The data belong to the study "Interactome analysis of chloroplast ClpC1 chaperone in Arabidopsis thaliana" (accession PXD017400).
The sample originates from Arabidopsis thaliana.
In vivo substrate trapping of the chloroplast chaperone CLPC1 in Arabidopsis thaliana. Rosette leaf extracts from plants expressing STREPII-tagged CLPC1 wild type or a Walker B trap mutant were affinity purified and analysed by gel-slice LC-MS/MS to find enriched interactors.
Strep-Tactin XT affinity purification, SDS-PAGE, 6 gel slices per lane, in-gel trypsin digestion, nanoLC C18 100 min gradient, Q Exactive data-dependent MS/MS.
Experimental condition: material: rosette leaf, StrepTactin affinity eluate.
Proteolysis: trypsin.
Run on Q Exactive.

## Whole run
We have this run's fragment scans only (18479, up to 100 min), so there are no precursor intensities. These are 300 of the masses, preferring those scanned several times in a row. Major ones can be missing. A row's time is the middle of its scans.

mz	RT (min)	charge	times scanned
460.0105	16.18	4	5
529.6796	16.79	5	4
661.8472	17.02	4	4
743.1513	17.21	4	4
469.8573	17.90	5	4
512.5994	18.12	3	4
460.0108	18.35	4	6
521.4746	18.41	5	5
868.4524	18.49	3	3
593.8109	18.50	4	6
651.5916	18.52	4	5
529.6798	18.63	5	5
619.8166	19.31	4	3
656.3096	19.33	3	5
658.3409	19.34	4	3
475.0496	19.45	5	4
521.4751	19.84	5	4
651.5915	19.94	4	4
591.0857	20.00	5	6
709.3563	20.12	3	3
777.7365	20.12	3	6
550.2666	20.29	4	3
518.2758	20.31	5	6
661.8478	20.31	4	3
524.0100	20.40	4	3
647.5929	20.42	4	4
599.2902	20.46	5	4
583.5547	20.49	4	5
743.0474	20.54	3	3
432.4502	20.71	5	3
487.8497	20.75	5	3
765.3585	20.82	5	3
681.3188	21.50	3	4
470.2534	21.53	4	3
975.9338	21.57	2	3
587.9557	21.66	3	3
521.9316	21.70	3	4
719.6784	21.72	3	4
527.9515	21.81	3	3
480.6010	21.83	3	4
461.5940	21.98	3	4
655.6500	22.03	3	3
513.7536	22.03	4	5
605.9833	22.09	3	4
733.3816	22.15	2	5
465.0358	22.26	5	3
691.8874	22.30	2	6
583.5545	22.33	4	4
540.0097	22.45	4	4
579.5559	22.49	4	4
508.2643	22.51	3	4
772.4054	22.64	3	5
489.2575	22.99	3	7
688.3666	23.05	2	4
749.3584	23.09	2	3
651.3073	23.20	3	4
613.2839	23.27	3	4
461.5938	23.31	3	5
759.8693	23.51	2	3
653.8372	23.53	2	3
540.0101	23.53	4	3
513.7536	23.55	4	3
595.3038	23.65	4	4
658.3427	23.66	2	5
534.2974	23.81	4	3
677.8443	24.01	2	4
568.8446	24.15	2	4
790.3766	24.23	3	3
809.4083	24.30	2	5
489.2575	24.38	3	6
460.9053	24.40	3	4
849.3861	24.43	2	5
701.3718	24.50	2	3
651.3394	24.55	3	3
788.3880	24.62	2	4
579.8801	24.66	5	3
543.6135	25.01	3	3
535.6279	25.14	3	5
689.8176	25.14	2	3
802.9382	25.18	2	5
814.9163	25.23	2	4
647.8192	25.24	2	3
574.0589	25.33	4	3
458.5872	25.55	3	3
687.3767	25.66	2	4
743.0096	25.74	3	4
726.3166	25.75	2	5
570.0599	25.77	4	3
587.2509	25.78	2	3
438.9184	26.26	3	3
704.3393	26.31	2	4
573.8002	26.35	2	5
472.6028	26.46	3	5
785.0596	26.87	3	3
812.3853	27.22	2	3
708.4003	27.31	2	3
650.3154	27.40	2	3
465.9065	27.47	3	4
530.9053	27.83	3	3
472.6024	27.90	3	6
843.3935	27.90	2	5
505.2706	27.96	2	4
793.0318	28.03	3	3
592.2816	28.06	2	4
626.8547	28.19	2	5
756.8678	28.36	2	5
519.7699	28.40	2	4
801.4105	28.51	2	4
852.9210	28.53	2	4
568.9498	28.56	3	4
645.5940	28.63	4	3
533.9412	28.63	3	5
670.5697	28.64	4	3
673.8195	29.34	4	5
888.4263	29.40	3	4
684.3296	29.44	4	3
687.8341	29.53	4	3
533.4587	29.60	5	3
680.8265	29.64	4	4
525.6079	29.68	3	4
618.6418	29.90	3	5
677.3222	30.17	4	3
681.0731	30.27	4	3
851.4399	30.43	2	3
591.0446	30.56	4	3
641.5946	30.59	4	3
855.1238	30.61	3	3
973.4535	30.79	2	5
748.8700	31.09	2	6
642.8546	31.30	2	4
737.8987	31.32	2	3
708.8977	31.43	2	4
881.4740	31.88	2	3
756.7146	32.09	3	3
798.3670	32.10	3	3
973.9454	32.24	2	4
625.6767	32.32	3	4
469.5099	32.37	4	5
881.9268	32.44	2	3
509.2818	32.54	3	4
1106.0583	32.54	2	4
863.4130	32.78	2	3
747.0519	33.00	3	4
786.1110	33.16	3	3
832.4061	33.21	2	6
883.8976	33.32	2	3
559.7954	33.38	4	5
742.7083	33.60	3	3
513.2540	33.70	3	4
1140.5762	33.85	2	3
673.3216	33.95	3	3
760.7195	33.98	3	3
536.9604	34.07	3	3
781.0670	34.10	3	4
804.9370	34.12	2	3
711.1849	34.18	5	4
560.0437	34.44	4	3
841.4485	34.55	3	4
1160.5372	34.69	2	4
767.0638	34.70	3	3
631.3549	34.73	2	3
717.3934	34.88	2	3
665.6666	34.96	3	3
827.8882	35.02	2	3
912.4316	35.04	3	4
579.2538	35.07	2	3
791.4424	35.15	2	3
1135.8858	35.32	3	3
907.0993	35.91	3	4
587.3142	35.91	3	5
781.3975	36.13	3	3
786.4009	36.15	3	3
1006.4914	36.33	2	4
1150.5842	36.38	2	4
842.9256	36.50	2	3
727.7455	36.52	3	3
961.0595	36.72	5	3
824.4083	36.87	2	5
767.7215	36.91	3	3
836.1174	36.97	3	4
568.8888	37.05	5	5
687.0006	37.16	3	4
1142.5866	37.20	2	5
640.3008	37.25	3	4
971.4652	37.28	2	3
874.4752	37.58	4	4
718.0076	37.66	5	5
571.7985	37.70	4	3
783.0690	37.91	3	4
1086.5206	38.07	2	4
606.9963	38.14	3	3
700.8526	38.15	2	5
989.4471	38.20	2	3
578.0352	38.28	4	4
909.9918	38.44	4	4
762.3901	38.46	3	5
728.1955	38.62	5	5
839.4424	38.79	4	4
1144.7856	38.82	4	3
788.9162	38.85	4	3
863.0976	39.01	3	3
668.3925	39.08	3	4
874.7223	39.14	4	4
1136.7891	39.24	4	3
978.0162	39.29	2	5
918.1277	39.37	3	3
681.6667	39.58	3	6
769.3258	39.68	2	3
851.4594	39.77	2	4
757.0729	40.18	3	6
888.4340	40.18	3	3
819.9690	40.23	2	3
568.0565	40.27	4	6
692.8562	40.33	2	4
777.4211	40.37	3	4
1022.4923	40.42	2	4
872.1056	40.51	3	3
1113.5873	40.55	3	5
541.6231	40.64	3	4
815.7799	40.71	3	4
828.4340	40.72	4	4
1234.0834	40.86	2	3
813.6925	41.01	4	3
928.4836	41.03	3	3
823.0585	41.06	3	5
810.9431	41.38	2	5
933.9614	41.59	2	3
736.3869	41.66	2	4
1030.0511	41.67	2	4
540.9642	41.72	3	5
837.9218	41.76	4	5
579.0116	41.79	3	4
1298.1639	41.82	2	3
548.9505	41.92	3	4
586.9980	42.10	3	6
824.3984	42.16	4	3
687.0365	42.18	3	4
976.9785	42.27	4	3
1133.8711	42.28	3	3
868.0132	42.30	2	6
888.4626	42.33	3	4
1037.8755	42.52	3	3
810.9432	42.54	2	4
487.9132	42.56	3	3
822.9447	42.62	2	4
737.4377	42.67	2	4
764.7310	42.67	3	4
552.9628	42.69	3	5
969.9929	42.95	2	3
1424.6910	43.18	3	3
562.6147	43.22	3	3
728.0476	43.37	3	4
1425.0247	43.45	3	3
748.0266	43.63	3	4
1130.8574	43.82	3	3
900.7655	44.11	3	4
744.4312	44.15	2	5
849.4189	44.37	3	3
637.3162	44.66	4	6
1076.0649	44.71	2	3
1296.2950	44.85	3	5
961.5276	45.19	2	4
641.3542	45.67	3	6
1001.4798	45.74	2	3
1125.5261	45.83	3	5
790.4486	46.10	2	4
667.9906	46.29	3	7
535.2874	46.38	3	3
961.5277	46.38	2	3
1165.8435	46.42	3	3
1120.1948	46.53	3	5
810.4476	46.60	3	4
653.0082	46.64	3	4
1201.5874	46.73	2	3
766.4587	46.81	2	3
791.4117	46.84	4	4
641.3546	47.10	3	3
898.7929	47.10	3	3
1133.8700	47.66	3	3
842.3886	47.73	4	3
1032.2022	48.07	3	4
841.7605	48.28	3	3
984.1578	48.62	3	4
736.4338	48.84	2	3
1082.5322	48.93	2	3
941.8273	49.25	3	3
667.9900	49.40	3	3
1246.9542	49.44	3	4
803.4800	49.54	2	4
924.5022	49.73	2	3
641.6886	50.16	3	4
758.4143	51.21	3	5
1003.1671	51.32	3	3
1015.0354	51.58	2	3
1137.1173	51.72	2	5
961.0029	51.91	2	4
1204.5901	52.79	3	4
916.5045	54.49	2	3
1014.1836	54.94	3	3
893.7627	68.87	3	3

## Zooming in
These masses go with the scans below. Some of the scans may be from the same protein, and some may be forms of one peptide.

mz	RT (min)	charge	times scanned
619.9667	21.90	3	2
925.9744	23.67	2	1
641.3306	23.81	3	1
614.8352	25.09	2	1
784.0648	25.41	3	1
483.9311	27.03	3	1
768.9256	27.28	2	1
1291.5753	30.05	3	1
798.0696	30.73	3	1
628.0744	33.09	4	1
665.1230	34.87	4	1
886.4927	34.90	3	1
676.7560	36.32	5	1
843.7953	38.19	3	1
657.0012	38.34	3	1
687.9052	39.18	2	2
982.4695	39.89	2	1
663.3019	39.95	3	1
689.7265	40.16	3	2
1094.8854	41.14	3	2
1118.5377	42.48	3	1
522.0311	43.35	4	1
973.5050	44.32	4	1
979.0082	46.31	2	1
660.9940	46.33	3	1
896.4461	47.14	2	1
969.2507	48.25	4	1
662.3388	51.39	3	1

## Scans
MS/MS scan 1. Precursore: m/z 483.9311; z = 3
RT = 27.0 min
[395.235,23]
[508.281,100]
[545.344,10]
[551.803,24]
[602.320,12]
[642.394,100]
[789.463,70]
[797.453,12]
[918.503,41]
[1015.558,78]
Ions assigned:
| m/z | ion |
|---|---|
| 395.235 | y6 2+ |
| 508.281 | y8 2+ |
| 545.344 | y4 |
| 551.803 | y9 2+ |
| 602.320 | y10 2+ |
| 642.394 | y5 |
| 789.463 | y6 |
| 918.503 | y7 |
| 1015.558 | y8 |
Ranked matches:
#1 FVTSPEFPLKER - 99%
Protein: Serine hydroxymethyltransferase 3, chloroplastic (SHM3, Q94JQ3)

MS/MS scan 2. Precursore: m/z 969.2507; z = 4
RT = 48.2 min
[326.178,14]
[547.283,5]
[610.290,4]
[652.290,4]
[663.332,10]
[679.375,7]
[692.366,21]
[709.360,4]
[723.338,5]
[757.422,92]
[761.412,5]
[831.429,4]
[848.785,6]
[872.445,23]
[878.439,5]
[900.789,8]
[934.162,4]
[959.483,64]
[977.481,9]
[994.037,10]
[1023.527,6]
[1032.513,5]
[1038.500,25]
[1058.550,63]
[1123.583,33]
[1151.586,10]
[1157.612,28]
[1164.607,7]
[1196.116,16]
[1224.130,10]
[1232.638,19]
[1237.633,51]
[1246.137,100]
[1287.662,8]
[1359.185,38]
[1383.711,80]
Ions assigned:
| m/z | ion |
|---|---|
| 547.283 | y5 |
| 663.332 | b6 |
| 692.366 | y13 2+ |
| 757.422 | y7 |
| 872.445 | y8 |
| 959.483 | y9 |
| 994.037 | b18 2+ |
| 1038.500 | b9 |
| 1058.550 | y10 |
| 1123.583 | b21 2+ |
| 1151.586 | b10 |
| 1157.612 | y11 |
| 1237.633 | b24-NH3 2+ |
| 1246.137 | b24 2+ |
| 1359.185 | b26 2+ |
| 1383.711 | y13 |
Ranked matches:
#1 (pyro)-QFGIPHLFDLPIRPTLSASGDSGTPEVVSDPLSDVAR - 90%
Protein: Fe-S cluster assembly factor HCF101, chloroplastic (HCF101, Q6STH5)

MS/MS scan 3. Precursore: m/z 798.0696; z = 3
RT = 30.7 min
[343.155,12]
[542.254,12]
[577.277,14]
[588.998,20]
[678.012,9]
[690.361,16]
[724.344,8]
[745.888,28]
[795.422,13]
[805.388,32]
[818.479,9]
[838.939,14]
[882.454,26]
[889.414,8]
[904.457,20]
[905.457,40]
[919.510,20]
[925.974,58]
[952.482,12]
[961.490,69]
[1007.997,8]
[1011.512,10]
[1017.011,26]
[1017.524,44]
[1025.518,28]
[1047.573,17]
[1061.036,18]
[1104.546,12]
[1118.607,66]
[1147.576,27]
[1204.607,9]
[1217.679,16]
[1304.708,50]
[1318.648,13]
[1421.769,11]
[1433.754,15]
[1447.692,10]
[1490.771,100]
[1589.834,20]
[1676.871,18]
Ions assigned:
| m/z | ion |
|---|---|
| 542.254 | b6 |
| 745.888 | y14 2+ |
| 795.422 | y15 2+ |
| 838.939 | y16 2+ |
| 882.454 | y17 2+ |
| 919.510 | y8 |
| 925.974 | y18 2+ |
| 952.482 | y19-H2O 2+ |
| 961.490 | y19 2+ |
| 1017.011 | y20-NH3 2+ |
| 1025.518 | y20 2+ |
| 1047.573 | y9 |
| 1061.036 | y21 2+ |
| 1104.546 | y22 2+ |
| 1118.607 | y10 |
| 1217.679 | y11 |
| 1304.708 | y12 |
| 1433.754 | y13 |
| 1490.771 | y14 |
| 1589.834 | y15 |
| 1676.871 | y16 |
Ranked matches:
#1 (ac)-AASAQASSSVGESVAQTSEKDVLK - 65%
#2 none of these - 35%
Protein: Fe-S cluster assembly factor HCF101, chloroplastic (HCF101, Q6STH5), if the peptide is right

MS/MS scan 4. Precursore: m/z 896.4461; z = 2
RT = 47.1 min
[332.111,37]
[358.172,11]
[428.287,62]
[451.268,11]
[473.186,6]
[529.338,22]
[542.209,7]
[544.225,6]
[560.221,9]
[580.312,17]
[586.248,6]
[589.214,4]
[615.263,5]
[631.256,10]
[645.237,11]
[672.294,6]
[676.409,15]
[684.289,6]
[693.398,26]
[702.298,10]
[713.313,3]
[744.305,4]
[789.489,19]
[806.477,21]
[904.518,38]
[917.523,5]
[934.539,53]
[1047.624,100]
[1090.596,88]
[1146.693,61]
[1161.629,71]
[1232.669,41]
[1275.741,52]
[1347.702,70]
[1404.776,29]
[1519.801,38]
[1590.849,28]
Ions assigned:
| m/z | ion |
|---|---|
| 332.111 | b3 |
| 428.287 | y4 |
| 473.186 | int(DELD) |
| 529.338 | y5 |
| 542.209 | b5-H2O |
| 560.221 | b5 |
| 631.256 | b6 |
| 676.409 | y6 |
| 684.289 | b7-H2O |
| 702.298 | b7 |
| 789.489 | y7 |
| 904.518 | y8 |
| 1090.596 | y9 |
| 1161.629 | y10 |
| 1232.669 | y11 |
| 1347.702 | y12 |
Ranked matches:
#1 SDELDAAWDLFTPALK - 99%
Protein: Glucose-6-phosphate 1-dehydrogenase 1, chloroplastic (G6PD1, Q43727)
Another precursor seems to contribute: AEADEEVLQILELYR, charge 2, m/z 895.96; its peaks: y3 451.268, y4 580.312, b6 645.237, y5 693.398, b7 744.305, y6 806.477, y7 934.539, y8 1047.624, y9 1146.693, y10 1275.741, y11 1404.776, y12 1519.801, y13 1590.849

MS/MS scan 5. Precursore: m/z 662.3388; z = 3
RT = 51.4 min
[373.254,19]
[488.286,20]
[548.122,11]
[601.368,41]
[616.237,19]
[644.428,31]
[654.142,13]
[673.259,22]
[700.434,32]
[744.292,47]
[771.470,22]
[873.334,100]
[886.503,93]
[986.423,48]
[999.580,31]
Ions assigned:
| m/z | ion |
|---|---|
| 373.254 | y3 |
| 488.286 | y4 |
| 601.368 | y5 |
| 616.237 | b5 |
| 673.259 | b6 |
| 700.434 | y6 |
| 744.292 | b7 |
| 771.470 | y7 |
| 873.334 | b8 |
| 886.503 | y8 |
| 986.423 | b9 |
| 999.580 | y9 |
Ranked matches:
#1 (fo)-GHYTEGAELIDAVLDVVR - 75%
#2 GHYT(fo)EGAELIDAVLDVVR - 10%
#3 none of these - 15%
Too few site-determining ions to place the modification firmly.
Protein: Tubulin beta-6 chain (TUBB6, P29514) (or a close relative)

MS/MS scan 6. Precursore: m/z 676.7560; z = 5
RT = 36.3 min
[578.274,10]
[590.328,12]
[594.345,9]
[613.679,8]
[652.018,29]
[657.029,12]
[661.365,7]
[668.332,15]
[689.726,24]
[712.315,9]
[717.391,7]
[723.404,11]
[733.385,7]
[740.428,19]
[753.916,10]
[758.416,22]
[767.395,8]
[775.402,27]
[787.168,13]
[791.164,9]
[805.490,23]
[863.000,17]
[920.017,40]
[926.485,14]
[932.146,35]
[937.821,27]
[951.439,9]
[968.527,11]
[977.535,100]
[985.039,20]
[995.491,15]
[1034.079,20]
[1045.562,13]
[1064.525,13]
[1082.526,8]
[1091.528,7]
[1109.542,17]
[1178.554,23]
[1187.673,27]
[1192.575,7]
Ions assigned: none made
Ranked matches: no reliable match

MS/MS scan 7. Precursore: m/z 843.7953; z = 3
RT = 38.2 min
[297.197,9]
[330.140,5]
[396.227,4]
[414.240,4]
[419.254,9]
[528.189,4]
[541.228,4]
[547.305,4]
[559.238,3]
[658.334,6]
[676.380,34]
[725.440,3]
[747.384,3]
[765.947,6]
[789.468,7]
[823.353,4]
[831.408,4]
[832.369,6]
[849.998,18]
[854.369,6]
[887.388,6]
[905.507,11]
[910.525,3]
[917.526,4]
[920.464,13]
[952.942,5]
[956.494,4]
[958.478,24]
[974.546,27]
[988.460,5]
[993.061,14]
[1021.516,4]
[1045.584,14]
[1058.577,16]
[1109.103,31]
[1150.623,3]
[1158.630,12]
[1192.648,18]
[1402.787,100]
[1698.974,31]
Ions assigned:
| m/z | ion |
|---|---|
| 396.227 | b4-H2O |
| 414.240 | b4 |
| 676.380 | y6 |
| 765.947 | y14 2+ |
| 789.468 | y7 |
| 831.408 | b8 |
| 849.998 | y16 2+ |
| 905.507 | y17-NH3 2+ |
| 917.526 | y8 |
| 974.546 | y9 |
| 993.061 | y19 2+ |
| 1045.584 | y10 |
| 1058.577 | y20 2+ |
| 1109.103 | y21 2+ |
| 1158.630 | y22 2+ |
| 1192.648 | y11 |
| 1402.787 | y13 |
| 1698.974 | y16 |
Ranked matches:
#1 VNVTMSAQPAKPIFAGQLPFGLSR - 99%
Protein: Fe-S cluster assembly factor HCF101, chloroplastic (HCF101, Q6STH5)

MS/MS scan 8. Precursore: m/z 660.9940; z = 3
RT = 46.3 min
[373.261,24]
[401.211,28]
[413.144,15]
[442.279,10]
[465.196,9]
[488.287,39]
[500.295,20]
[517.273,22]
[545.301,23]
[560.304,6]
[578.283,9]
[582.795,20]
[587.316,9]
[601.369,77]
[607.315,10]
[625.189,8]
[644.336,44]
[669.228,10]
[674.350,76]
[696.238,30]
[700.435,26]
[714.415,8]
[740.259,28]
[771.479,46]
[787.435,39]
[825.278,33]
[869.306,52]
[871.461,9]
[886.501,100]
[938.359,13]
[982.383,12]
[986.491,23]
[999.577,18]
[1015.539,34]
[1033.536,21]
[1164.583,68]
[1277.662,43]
Ions assigned:
| m/z | ion |
|---|---|
| 373.261 | y3 |
| 488.287 | y4 |
| 500.295 | y9 2+ |
| 601.369 | y5 |
| 669.228 | b6 |
| 700.435 | y6 |
| 740.259 | b7 |
| 771.479 | y7 |
| 869.306 | b8 |
| 886.501 | y8 |
| 982.383 | b9 |
| 999.577 | y9 |
Ranked matches:
#1 GHYTEGAELIDAVLDVVR plus an aluminium ion in place of three protons (+23.958 Da), site not determined - 90%
Protein: Tubulin beta-6 chain (TUBB6, P29514) (or a close relative)

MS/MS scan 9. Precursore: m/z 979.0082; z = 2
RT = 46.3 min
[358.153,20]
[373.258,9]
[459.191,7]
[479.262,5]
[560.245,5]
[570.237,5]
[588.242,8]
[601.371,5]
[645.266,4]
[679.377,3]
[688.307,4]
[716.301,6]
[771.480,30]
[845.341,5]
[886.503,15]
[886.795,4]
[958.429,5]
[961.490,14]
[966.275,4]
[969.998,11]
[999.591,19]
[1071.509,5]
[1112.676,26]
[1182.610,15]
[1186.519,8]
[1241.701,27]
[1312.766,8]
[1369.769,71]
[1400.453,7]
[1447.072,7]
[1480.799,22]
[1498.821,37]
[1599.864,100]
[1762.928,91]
Compared with scan 8, the neutral mass is about 23.96 Da lighter. Recurring here: that scan's y3, y5, y7, y8 and y9. Shifted by that mass: scan 8's b6 to 645.266, b7 to 716.301, b8 to 845.341, b9 to 958.429.
Ions assigned:
| m/z | ion |
|---|---|
| 358.153 | b3 |
| 373.258 | y3 |
| 459.191 | b4 |
| 560.245 | a5 |
| 570.237 | b5-H2O |
| 588.242 | b5 |
| 601.371 | y5 |
| 645.266 | b6 |
| 688.307 | a7 |
| 716.301 | b7 |
| 771.480 | y7 |
| 845.341 | b8 |
| 886.503 | y8 |
| 958.429 | b9 |
| 969.998 | precursor-H2O 2+ |
| 999.591 | y9 |
| 1071.509 | b10 |
| 1112.676 | y10 |
| 1186.519 | b11 |
| 1241.701 | y11 |
| 1312.766 | y12 |
| 1369.769 | y13 |
| 1480.799 | y14-H2O |
| 1498.821 | y14 |
| 1599.864 | y15 |
| 1762.928 | y16 |
Ranked matches:
#1 GHYTEGAELIDAVLDVVR - 99%
Protein: Tubulin beta-6 chain (TUBB6, P29514) (or a close relative)

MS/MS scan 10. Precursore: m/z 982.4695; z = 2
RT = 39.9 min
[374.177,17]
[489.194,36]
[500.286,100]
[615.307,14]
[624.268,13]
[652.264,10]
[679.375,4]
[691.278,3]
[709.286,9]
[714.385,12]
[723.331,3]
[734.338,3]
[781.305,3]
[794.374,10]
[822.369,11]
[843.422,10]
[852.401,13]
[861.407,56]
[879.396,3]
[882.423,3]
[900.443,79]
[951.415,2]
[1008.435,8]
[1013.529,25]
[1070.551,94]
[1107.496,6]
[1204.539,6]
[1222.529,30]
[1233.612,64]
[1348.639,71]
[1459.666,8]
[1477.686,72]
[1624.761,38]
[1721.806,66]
Ions assigned:
| m/z | ion |
|---|---|
| 500.286 | y4 |
| 615.307 | y5 |
| 652.264 | int(PFEDY) |
| 709.286 | int(PFEDYG) |
| 714.385 | y6 |
| 843.422 | y7 |
| 852.401 | y15-H2O 2+ |
| 861.407 | y15 2+ |
| 900.443 | y8 |
| 951.415 | b8 |
| 1013.529 | y9 |
| 1070.551 | y10 |
| 1233.612 | y11 |
| 1348.639 | y12 |
| 1459.666 | y13-H2O |
| 1477.686 | y13 |
| 1624.761 | y14 |
| 1721.806 | y15 |
Ranked matches:
#1 EIPFEDYGLGEVDPEVR - 99%
Protein: Serine hydroxymethyltransferase 3, chloroplastic (SHM3, Q94JQ3)

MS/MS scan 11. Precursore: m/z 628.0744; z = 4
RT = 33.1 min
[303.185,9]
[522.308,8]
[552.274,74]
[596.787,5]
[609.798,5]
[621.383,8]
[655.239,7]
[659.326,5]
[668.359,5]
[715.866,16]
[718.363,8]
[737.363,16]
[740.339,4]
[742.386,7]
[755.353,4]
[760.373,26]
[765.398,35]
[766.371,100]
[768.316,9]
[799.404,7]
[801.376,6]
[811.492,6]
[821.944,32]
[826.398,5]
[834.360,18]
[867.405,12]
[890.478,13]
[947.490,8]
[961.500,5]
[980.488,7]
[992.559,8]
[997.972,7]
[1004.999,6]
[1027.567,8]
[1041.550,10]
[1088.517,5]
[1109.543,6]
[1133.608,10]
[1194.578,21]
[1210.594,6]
Ions assigned:
| m/z | ion |
|---|---|
| 552.274 | y10 2+ |
| 609.798 | y11 2+ |
| 659.326 | y12 2+ |
| 715.866 | y13 2+ |
| 718.363 | y20 3+ |
| 737.363 | y21 3+ |
| 765.398 | y14 2+ |
| 766.371 | y22 3+ |
| 799.404 | y23 3+ |
| 821.944 | y15 2+ |
| 834.360 | y8 |
| 867.405 | b9 |
| 890.478 | y16 2+ |
| 947.490 | y17 2+ |
| 980.488 | b10 |
| 1004.999 | y18 2+ |
Ranked matches:
#1 LVSGGSDNHLVLVDLRPMGMDGAR - 99%
Protein: Serine hydroxymethyltransferase 3, chloroplastic (SHM3, Q94JQ3)

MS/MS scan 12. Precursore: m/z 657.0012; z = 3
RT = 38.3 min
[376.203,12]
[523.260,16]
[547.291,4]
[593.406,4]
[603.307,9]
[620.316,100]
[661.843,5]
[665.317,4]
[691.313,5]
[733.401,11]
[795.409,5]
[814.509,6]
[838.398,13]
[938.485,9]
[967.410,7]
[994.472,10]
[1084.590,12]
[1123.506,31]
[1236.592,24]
Ions assigned:
| m/z | ion |
|---|---|
| 523.260 | y5 |
| 547.291 | b5 |
| 620.316 | y6 |
| 733.401 | y7 |
| 994.472 | b9 |
| 1123.506 | b10 |
| 1236.592 | b11 |
Ranked matches:
#1 GVDFKGQDFELLPFGSGR - 90%
Protein: Cytochrome P450 83B1 (CYP83B1, O65782)

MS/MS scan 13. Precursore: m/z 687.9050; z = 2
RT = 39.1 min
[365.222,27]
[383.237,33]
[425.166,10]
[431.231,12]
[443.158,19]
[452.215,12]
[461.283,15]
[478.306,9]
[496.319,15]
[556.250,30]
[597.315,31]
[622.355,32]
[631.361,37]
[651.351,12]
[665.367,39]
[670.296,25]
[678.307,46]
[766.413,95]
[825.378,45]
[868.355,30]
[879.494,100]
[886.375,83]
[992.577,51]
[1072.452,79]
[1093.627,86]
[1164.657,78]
Ions assigned:
| m/z | ion |
|---|---|
| 365.222 | b4-H2O |
| 478.306 | b5-H2O |
| 496.319 | b5 |
| 622.355 | y13-H2O 2+ |
| 631.361 | y13 2+ |
| 665.367 | y7 |
| 766.413 | y8 |
| 879.494 | y9 |
| 992.577 | y10 |
| 1093.627 | y11 |
| 1164.657 | y12 |
Ranked matches:
#1 IPATIITGFLGSGK - 99%
Protein: CobW C-terminal domain-containing protein (At1g80480, A0A654ESB2)

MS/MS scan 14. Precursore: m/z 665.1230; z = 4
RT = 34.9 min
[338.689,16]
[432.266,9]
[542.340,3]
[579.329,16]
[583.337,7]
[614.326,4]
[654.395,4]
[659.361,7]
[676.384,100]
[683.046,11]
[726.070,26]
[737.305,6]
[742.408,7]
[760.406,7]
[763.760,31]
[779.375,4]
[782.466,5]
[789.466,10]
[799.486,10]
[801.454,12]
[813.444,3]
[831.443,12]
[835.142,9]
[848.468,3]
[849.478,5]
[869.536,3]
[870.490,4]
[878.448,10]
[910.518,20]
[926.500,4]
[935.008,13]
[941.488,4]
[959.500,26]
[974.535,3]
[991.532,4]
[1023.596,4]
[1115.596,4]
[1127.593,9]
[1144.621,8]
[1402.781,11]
Relative to scan 7, this peptide measures about 128.10 Da heavier. Recurring here: that scan's y6, y7, y9 and y13. Moved by the same mass: that scan's b4 to 542.340 (b5 here), b8 to 959.500 (b9 here).
Ions assigned:
| m/z | ion |
|---|---|
| 338.689 | y6 2+ |
| 542.340 | b5 |
| 579.329 | y5 |
| 654.395 | int(PAKPIF) |
| 659.361 | y6-NH3 |
| 676.384 | y6 |
| 760.406 | b7 |
| 789.466 | y7 |
| 801.454 | y15 2+ |
| 813.444 | b8-H2O |
| 831.443 | b8 |
| 926.500 | b18-NH3 2+ |
| 935.008 | b18 2+ |
| 941.488 | b9-H2O |
| 959.500 | b9 |
| 974.535 | y9 |
| 991.532 | b19 2+ |
| 1127.593 | b11 |
| 1402.781 | y13 |
Ranked matches:
#1 KVNVTMSAQPAKPIFAGQLPFGLSR - 90%
Protein: Fe-S cluster assembly factor HCF101, chloroplastic (HCF101, Q6STH5)

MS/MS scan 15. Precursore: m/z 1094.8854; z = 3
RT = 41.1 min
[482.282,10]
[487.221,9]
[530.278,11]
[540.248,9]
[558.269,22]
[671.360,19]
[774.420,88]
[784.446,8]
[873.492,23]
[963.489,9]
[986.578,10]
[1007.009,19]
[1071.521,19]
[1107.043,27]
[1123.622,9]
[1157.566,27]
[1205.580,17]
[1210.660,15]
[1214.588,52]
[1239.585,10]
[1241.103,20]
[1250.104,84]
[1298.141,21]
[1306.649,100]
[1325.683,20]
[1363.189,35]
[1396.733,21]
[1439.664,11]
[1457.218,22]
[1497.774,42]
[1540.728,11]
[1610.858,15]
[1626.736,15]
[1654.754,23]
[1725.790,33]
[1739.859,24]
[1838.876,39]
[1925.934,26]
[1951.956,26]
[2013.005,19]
Ions assigned:
| m/z | ion |
|---|---|
| 530.278 | a7 |
| 558.269 | b7 |
| 671.360 | b8 |
| 774.420 | y8 |
| 784.446 | b9 |
| 873.492 | y9 |
| 963.489 | y19 2+ |
| 986.578 | y10 |
| 1007.009 | y20 2+ |
| 1071.521 | y21 2+ |
| 1107.043 | y22 2+ |
| 1123.622 | y11 |
| 1157.566 | y23 2+ |
| 1205.580 | b25 2+ |
| 1210.660 | y12 |
| 1214.588 | y24 2+ |
| 1241.103 | y25-H2O 2+ |
| 1250.104 | y25 2+ |
| 1298.141 | y26-NH3 2+ |
| 1306.649 | y26 2+ |
| 1325.683 | y13 |
| 1363.189 | y27 2+ |
| 1396.733 | y14 |
| 1457.218 | y29 2+ |
| 1497.774 | y15 |
| 1610.858 | y16 |
| 1654.754 | b18-H2O |
| 1925.934 | y19 |
| 2013.005 | y20 |
Ranked matches:
#1 LAGGAGMILANTAESGEELTADSHLVPATMVGAK - 99%
Protein: Subtilisin-like protease SBT1.4 (SBT1.4, Q9LVJ1)

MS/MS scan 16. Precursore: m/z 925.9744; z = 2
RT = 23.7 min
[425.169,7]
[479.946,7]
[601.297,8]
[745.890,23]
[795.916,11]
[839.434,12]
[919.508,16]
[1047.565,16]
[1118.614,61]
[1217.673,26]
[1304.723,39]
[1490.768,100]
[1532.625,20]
Ions assigned:
| m/z | ion |
|---|---|
| 745.890 | y14 2+ |
| 919.508 | y8 |
| 1047.565 | y9 |
| 1118.614 | y10 |
| 1217.673 | y11 |
| 1490.768 | y14 |
Ranked matches:
#1 SSSVGESVAQTSEKDVLK - 90%
Protein: Fe-S cluster assembly factor HCF101, chloroplastic (HCF101, Q6STH5)

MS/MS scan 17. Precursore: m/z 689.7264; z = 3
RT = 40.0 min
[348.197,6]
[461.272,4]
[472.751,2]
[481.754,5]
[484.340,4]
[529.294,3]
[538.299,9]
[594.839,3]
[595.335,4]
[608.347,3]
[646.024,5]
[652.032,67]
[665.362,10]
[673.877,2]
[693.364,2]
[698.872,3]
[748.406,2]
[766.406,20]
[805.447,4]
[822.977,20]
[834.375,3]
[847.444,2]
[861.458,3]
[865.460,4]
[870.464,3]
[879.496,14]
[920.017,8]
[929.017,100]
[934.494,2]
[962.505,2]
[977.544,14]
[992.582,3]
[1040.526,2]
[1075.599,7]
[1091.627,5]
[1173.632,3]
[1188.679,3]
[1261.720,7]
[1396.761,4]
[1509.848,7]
Against scan 13, this peptide measures about 692.36 Da heavier. Recurring here: that scan's y7, y8, y9 and y10. Shifted by that mass, divided by the ion's charge: scan 13's b5 to 1188.679 (b11 here), y13 2+ to 977.544 (y19 2+ here).
Ions assigned:
| m/z | ion |
|---|---|
| 461.272 | y5 |
| 529.294 | b10-H2O 2+ |
| 538.299 | b10 2+ |
| 594.839 | b11 2+ |
| 595.335 | b11 2+ iso1 |
| 608.347 | y6 |
| 652.032 | y19 3+ |
| 665.362 | y7 |
| 693.364 | b6 |
| 748.406 | y8-H2O |
| 766.406 | y8 |
| 822.977 | y16 2+ |
| 879.496 | y9 |
| 920.017 | y18-H2O 2+ |
| 929.017 | y18 2+ |
| 977.544 | y19 2+ |
| 992.582 | y10 |
| 1075.599 | b10 |
| 1188.679 | b11 |
| 1261.720 | y13 |
Ranked matches:
#1 IPPDNRIPATIITGFLGSGK - 99%
Protein: CobW C-terminal domain-containing protein (At1g80480, A0A654ESB2)

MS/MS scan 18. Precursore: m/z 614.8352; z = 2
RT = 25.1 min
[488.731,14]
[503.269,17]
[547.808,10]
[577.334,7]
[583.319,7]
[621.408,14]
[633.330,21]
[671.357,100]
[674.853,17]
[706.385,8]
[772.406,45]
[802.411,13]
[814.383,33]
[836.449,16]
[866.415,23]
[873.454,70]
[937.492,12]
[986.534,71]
Ions assigned:
| m/z | ion |
|---|---|
| 503.269 | y4 |
| 671.357 | y6 |
| 772.406 | y7 |
| 873.454 | y8 |
| 986.534 | y9 |
Ranked matches:
#1 LELTTPAC(cam)PVK - 99%
Protein: Fe-S cluster assembly factor HCF101, chloroplastic (HCF101, Q6STH5)

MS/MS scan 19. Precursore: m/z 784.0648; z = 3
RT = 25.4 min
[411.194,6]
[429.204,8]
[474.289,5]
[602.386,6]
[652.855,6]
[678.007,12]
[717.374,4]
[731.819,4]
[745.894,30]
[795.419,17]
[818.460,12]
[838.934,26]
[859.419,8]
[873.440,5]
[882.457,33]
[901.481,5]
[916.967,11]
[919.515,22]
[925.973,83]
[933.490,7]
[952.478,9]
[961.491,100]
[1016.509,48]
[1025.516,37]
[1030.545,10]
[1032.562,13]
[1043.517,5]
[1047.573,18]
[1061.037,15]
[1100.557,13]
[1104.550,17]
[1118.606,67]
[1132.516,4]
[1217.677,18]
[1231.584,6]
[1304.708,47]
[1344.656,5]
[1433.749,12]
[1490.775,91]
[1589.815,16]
Against scan 16, this peptide measures about 499.24 Da heavier. Shared peaks include that scan's y8, y9, y10, y11, y14 and y14 2+.
Ions assigned:
| m/z | ion |
|---|---|
| 411.194 | b5-H2O |
| 429.204 | b5 |
| 474.289 | y4 |
| 602.386 | y5 |
| 652.855 | y12 2+ |
| 717.374 | y13 2+ |
| 745.894 | y14 2+ |
| 795.419 | y15 2+ |
| 818.460 | y7 |
| 838.934 | y16 2+ |
| 873.440 | y17-H2O 2+ |
| 882.457 | y17 2+ |
| 916.967 | y18-H2O 2+ |
| 919.515 | y8 |
| 925.973 | y18 2+ |
| 952.478 | y19-H2O 2+ |
| 961.491 | y19 2+ |
| 1016.509 | y20-H2O 2+ |
| 1025.516 | y20 2+ |
| 1030.545 | y9-NH3 |
| 1047.573 | y9 |
| 1061.037 | y21 2+ |
| 1104.550 | y22 2+ |
| 1118.606 | y10 |
| 1217.677 | y11 |
| 1304.708 | y12 |
| 1433.749 | y13 |
| 1490.775 | y14 |
| 1589.815 | y15 |
Ranked matches:
#1 AASAQASSSVGESVAQTSEKDVLK - 99%
Protein: Fe-S cluster assembly factor HCF101, chloroplastic (HCF101, Q6STH5)

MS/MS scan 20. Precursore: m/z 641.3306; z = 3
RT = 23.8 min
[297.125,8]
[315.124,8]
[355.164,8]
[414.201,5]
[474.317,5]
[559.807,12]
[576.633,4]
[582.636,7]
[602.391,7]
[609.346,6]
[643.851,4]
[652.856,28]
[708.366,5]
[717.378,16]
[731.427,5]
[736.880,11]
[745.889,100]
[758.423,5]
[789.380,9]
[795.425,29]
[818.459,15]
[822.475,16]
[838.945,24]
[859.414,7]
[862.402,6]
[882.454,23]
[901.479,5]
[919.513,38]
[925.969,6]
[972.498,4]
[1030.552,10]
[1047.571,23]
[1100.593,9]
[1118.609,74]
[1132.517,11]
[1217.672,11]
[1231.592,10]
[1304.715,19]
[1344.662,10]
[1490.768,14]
Relative to scan 16, this peptide measures about 71.04 Da heavier. Recurring here: that scan's y8, y9, y10, y11, y14 and y14 2+.
Ions assigned:
| m/z | ion |
|---|---|
| 414.201 | b5-H2O |
| 559.807 | y10 2+ |
| 602.391 | y5 |
| 609.346 | y11 2+ |
| 643.851 | y12-H2O 2+ |
| 652.856 | y12 2+ |
| 708.366 | y13-H2O 2+ |
| 717.378 | y13 2+ |
| 731.427 | y6 |
| 736.880 | y14-H2O 2+ |
| 745.889 | y14 2+ |
| 795.425 | y15 2+ |
| 818.459 | y7 |
| 838.945 | y16 2+ |
| 882.454 | y17 2+ |
| 919.513 | y8 |
| 925.969 | y18 2+ |
| 1030.552 | y9-NH3 |
| 1047.571 | y9 |
| 1100.593 | y10-H2O |
| 1118.609 | y10 |
| 1217.672 | y11 |
| 1304.715 | y12 |
| 1490.768 | y14 |
Ranked matches:
#1 ASSSVGESVAQTSEKDVLK - 99%
Protein: Fe-S cluster assembly factor HCF101, chloroplastic (HCF101, Q6STH5)

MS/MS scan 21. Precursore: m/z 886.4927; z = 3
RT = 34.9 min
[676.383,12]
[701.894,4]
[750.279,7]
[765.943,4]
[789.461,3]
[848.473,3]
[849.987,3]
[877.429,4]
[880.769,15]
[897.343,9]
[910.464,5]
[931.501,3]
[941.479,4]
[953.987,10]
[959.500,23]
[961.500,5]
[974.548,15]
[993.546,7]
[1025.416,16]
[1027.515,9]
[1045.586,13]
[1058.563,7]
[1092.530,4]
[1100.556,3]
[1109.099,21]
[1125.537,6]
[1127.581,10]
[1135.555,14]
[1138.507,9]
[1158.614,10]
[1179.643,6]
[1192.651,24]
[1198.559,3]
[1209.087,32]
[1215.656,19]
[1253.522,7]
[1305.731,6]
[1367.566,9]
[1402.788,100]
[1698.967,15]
The same neutral mass as scan 14, in a different charge state and at about the same time. Recurring here: that scan's b9, b11, y6, y7, y9 and y13.
Ions assigned:
| m/z | ion |
|---|---|
| 676.383 | y6 |
| 701.894 | y13 2+ |
| 765.943 | y14 2+ |
| 789.461 | y7 |
| 849.987 | y16 2+ |
| 931.501 | a9 |
| 941.479 | b9-H2O |
| 959.500 | b9 |
| 974.548 | y9 |
| 1045.586 | y10 |
| 1058.563 | y20 2+ |
| 1109.099 | y21 2+ |
| 1127.581 | b11 |
| 1158.614 | y22 2+ |
| 1192.651 | y11 |
| 1215.656 | y23 2+ |
| 1305.731 | y12 |
| 1402.788 | y13 |
| 1698.967 | y16 |
Ranked matches:
#1 KVNVTMSAQPAKPIFAGQLPFGLSR - 99%
Protein: Fe-S cluster assembly factor HCF101, chloroplastic (HCF101, Q6STH5)

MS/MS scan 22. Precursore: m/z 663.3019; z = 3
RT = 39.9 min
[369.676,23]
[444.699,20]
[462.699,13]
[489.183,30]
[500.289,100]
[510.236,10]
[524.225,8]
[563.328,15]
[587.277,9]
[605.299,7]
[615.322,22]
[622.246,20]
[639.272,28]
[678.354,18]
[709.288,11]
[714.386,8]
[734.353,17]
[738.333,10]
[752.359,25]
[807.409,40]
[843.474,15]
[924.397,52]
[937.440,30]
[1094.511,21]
Ions assigned:
| m/z | ion |
|---|---|
| 369.676 | y6 2+ |
| 462.699 | y8 2+ |
| 500.289 | y4 |
| 510.236 | y9-H2O 2+ |
| 622.246 | y5-NH3 |
| 639.272 | y5 |
| 709.288 | int(PFEDYG) |
| 738.333 | y6 |
| 924.397 | y8 |
| 1094.511 | y10 |
Ranked matches:
#1 EIPFEDYGLGEVDPEVR plus an aluminium ion in place of three protons (+23.958 Da), site not determined - 40%
#2 none of these - 60%
Protein: Serine hydroxymethyltransferase 3, chloroplastic (SHM3, Q94JQ3), if the peptide is right

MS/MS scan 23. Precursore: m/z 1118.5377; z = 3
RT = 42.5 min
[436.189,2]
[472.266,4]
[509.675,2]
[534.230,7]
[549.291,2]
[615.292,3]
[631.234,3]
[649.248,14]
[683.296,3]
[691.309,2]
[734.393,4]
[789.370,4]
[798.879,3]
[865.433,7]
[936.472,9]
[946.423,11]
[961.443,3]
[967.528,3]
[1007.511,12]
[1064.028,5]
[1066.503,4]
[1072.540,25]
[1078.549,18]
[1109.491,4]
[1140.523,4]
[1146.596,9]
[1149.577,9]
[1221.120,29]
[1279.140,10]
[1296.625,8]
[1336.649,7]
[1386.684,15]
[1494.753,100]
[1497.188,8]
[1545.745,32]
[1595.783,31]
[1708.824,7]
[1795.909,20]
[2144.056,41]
Ions assigned:
| m/z | ion |
|---|---|
| 649.248 | int(PGYTDD) |
| 683.296 | b6 |
| 734.393 | y6 |
| 865.433 | y7 |
| 936.472 | y8 |
| 1007.511 | y9 |
| 1064.028 | y20-NH3 2+ |
| 1072.540 | y20 2+ |
| 1078.549 | y10 |
| 1149.577 | y11 |
| 1221.120 | y23 2+ |
| 1386.684 | y26 2+ |
| 1494.753 | y14 |
| 1595.783 | y15 |
| 1795.909 | y17 |
| 2144.056 | y20 |
Ranked matches:
#1 TYPGYTDDPTVPNHSLTPTFAAAAMFINNAR - 90%
Protein: Glucose-6-phosphate 1-dehydrogenase 1, chloroplastic (G6PD1, Q43727)

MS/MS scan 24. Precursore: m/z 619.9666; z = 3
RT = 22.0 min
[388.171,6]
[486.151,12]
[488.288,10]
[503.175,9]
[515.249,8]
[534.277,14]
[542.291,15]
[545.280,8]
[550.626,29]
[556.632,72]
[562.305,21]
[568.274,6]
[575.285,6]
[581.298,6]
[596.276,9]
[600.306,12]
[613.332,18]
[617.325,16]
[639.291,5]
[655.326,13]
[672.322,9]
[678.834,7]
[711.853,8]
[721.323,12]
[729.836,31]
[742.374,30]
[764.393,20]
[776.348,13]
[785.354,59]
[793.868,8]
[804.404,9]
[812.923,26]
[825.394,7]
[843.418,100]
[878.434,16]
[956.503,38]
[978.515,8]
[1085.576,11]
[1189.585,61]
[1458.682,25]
Ions assigned:
| m/z | ion |
|---|---|
| 515.249 | b5 |
| 534.277 | y9-NH3 2+ |
| 600.306 | y10 2+ |
| 613.332 | y5 |
| 672.322 | y12 2+ |
| 721.323 | y13-NH3 2+ |
| 729.836 | y13 2+ |
| 742.374 | y6 |
| 785.354 | y14-NH3 2+ |
| 793.868 | y14 2+ |
| 825.394 | y7-H2O |
| 843.418 | y7 |
| 956.503 | y8 |
| 1458.682 | y13 |
Ranked matches:
#1 ASLQDSGDQLTEEHVTK - 50%
#2 ASIQDSGDQLTEEHVTK - 50%
The I/L forms fit the peaks equally well.
Protein: Glucose-6-phosphate 1-dehydrogenase 1, chloroplastic (G6PD1, Q43727)

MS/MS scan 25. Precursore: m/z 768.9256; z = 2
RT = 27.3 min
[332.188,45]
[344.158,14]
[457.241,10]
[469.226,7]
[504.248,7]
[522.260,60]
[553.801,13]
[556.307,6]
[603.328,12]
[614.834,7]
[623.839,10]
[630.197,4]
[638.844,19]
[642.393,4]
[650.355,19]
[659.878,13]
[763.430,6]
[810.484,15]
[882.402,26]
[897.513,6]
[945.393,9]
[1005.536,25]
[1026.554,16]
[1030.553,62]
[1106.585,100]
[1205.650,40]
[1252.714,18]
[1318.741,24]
Ions assigned:
| m/z | ion |
|---|---|
| 344.158 | int(TNQ) |
| 457.241 | int(TNQL) |
| 504.248 | y4-H2O |
| 522.260 | y4 |
| 553.801 | y9 2+ |
| 603.328 | y10 2+ |
| 650.355 | y5 |
| 659.878 | y11 2+ |
| 763.430 | y6 |
| 1005.536 | y8 |
| 1106.585 | y9 |
| 1205.650 | y10 |
| 1318.741 | y11 |
Ranked matches:
#1 AFLVTNQLKPYDK - 99%
Protein: Zeta-carotene desaturase, chloroplastic/chromoplastic (ZDS1, Q38893)

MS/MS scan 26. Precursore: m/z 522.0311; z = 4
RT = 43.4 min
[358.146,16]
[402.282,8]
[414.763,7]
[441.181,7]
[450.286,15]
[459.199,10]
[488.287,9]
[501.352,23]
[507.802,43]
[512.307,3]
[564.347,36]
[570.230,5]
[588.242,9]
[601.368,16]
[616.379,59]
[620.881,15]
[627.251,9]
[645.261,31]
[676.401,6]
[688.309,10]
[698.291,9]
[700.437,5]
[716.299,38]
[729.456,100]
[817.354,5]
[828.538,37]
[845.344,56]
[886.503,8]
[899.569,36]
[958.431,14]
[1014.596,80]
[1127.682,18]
Compared with scan 9, the neutral mass is about 128.09 Da heavier. Shared peaks include scan 9's b3, b4, b5, b6, b7, b8 and b9. Shifted by that mass: that scan's y3 to 501.352 (y4 here), y5 to 729.456 (y6 here), y7 to 899.569 (y8 here), y8 to 1014.596 (y9 here), y9 to 1127.682 (y10 here).
Ions assigned:
| m/z | ion |
|---|---|
| 358.146 | b3 |
| 402.282 | y3 |
| 414.763 | y7 2+ |
| 450.286 | y8 2+ |
| 459.199 | b4 |
| 501.352 | y4 |
| 507.802 | y9 2+ |
| 564.347 | y10 2+ |
| 570.230 | b5-H2O |
| 588.242 | b5 |
| 616.379 | y5 |
| 620.881 | y11 2+ |
| 627.251 | b6-H2O |
| 645.261 | b6 |
| 676.401 | y12-H2O 2+ |
| 688.309 | a7 |
| 698.291 | b7-H2O |
| 716.299 | b7 |
| 729.456 | y6 |
| 817.354 | a8 |
| 828.538 | y7 |
| 845.344 | b8 |
| 899.569 | y8 |
| 958.431 | b9 |
| 1014.596 | y9 |
| 1127.682 | y10 |
Ranked matches:
#1 GHYTEGAELIDAVLDVVRK - 98%
Protein: Tubulin beta-6 chain (TUBB6, P29514) (or a close relative)

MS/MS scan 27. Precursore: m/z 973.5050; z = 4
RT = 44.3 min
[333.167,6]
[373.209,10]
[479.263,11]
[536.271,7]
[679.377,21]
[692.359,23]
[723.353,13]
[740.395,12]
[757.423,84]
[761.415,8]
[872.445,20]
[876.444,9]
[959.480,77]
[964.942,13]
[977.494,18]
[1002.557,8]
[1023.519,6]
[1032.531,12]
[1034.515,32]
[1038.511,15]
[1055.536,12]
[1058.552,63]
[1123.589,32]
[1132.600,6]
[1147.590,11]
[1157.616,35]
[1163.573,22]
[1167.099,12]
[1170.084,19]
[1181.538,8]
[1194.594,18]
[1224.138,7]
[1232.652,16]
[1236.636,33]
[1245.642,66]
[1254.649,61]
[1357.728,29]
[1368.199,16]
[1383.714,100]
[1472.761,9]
Compared with scan 2, this peptide measures about 17.02 Da heavier. Shared peaks include scan 2's y7, y8, y9, y10, y11, y13 and y13 2+. Moved by the same mass, divided by the ion's charge: scan 2's b9 to 1055.536, b18 2+ to 1002.557, b24 2+ to 1254.649.
Ions assigned:
| m/z | ion |
|---|---|
| 692.359 | y13 2+ |
| 740.395 | y7-NH3 |
| 757.423 | y7 |
| 872.445 | y8 |
| 959.480 | y9 |
| 1002.557 | b18 2+ |
| 1038.511 | b9-NH3 |
| 1055.536 | b9 |
| 1058.552 | y10 |
| 1123.589 | b21-NH3 2+ |
| 1157.616 | y11 |
| 1167.099 | b22-NH3 2+ |
| 1245.642 | b24-H2O 2+ |
| 1254.649 | b24 2+ |
| 1383.714 | y13 |
Ranked matches:
#1 QFGIPHLFDLPIRPTLSASGDSGTPEVVSDPLSDVAR - 60%
#2 none of these - 40%
Protein: Fe-S cluster assembly factor HCF101, chloroplastic (HCF101, Q6STH5), if the peptide is right
Another precursor seems to contribute: VIENANVIMATYEDPLLGDVQVYPEK, charge 3, m/z 974.16; its peaks: y3 373.209, y4 536.271, y8 977.494, y9 1034.515, y13 1472.761

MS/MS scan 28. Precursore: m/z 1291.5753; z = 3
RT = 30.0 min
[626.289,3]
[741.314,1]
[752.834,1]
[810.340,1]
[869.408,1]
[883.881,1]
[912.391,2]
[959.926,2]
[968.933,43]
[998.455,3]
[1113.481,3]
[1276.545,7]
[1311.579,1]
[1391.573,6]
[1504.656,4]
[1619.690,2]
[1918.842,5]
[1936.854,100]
Ions assigned:
| m/z | ion |
|---|---|
| 959.926 | b16-H2O 2+ |
| 968.933 | b16 2+ |
| 998.455 | y8-H2O |
| 1918.842 | b16-H2O |
| 1936.854 | b16 |
Ranked matches:
#1 EAMELFC(cam)LQVFGNHYPTEEFVDLSNDFVC(cam)YAK - 40%
#2 YC(cam)SANSALGTPSMC(cam)SSTGPFQDSEFENFSLGPSLVK - 5%
#3 none of these - 55%
Another sequence also explains some of the peaks.
Protein: Disease resistance protein RPP2B (RPP2B, F4JT80), if the peptide is right

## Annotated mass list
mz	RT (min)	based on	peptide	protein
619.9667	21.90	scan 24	ASLQDSGDQLTEEHVTK (I or L uncertain)	G6PD1
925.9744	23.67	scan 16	SSSVGESVAQTSEKDVLK	HCF101
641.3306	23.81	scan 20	ASSSVGESVAQTSEKDVLK	HCF101
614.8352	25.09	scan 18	LELTTPAC(cam)PVK	HCF101
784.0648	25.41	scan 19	AASAQASSSVGESVAQTSEKDVLK	HCF101
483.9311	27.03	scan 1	FVTSPEFPLKER	SHM3
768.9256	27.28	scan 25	AFLVTNQLKPYDK	ZDS1
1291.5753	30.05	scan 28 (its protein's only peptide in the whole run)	EAMELFC(cam)LQVFGNHYPTEEFVDLSNDFVC(cam)YAK (only a guess)	RPP2B, if the peptide is right (rests on one peptide)
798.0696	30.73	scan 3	(ac)-AASAQASSSVGESVAQTSEKDVLK (uncertain)	HCF101, if the peptide is right
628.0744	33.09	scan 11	LVSGGSDNHLVLVDLRPMGMDGAR	SHM3
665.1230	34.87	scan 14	KVNVTMSAQPAKPIFAGQLPFGLSR	HCF101
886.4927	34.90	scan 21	KVNVTMSAQPAKPIFAGQLPFGLSR	HCF101
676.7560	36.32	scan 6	no label	-
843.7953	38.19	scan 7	VNVTMSAQPAKPIFAGQLPFGLSR	HCF101
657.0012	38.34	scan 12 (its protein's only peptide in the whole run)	GVDFKGQDFELLPFGSGR	CYP83B1 (rests on one peptide)
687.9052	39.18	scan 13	IPATIITGFLGSGK	CobW C-terminal domain-containing protein (A0A654ESB2)
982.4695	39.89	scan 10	EIPFEDYGLGEVDPEVR	SHM3
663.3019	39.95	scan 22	EIPFEDYGLGEVDPEVR and an aluminium ion in place of three protons (+23.958 Da), position not fixed by the fragments (only a guess)	SHM3, if the peptide is right
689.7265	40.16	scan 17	IPPDNRIPATIITGFLGSGK	CobW C-terminal domain-containing protein (A0A654ESB2)
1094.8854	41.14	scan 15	LAGGAGMILANTAESGEELTADSHLVPATMVGAK	SBT1.4
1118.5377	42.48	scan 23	TYPGYTDDPTVPNHSLTPTFAAAAMFINNAR	G6PD1
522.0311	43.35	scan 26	GHYTEGAELIDAVLDVVRK	TUBB6 (or a close relative)
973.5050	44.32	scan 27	QFGIPHLFDLPIRPTLSASGDSGTPEVVSDPLSDVAR (uncertain)	HCF101, if the peptide is right
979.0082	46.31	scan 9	GHYTEGAELIDAVLDVVR	TUBB6 (or a close relative)
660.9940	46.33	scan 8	GHYTEGAELIDAVLDVVR with an aluminium ion in place of three protons (+23.958 Da); the site is not settled	TUBB6 (or a close relative)
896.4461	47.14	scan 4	SDELDAAWDLFTPALK	G6PD1
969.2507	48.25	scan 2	(pyro)-QFGIPHLFDLPIRPTLSASGDSGTPEVVSDPLSDVAR	HCF101
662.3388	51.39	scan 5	(fo)-GHYTEGAELIDAVLDVVR (site uncertain)	TUBB6 (or a close relative)

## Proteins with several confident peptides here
- Scans 1, 10 and 11: 3 peptides of Serine hydroxymethyltransferase 3, chloroplastic (SHM3, Q94JQ3). These scans cover residues 75-91, 397-420 and 498-509 of its 529 residues. Scan 22 may belong here too.
- Scans 2, 7, 14, 16, 18, 19, 20 and 21: 7 peptides of Fe-S cluster assembly factor HCF101, chloroplastic (HCF101, Q6STH5). These scans cover residues 62-85, 121-131, 150-174 and 370-406 of its 532 residues. Scans 3 and 27 may belong here too.
- Scans 4, 23 and 24: 3 peptides of Glucose-6-phosphate 1-dehydrogenase 1, chloroplastic (G6PD1, Q43727). These scans cover residues 70-86, 380-410 and 522-537 of its 576 residues.
- Scans 5, 8, 9 and 26: 2 peptides of Tubulin beta-6 chain (TUBB6, P29514). These scans cover residues 104-122 of its 449 residues. Each could also come from a close relative.
- Scans 13 and 17: 2 peptides of CobW C-terminal domain-containing protein (At1g80480, A0A654ESB2). These scans cover residues 83-102 of its 444 residues.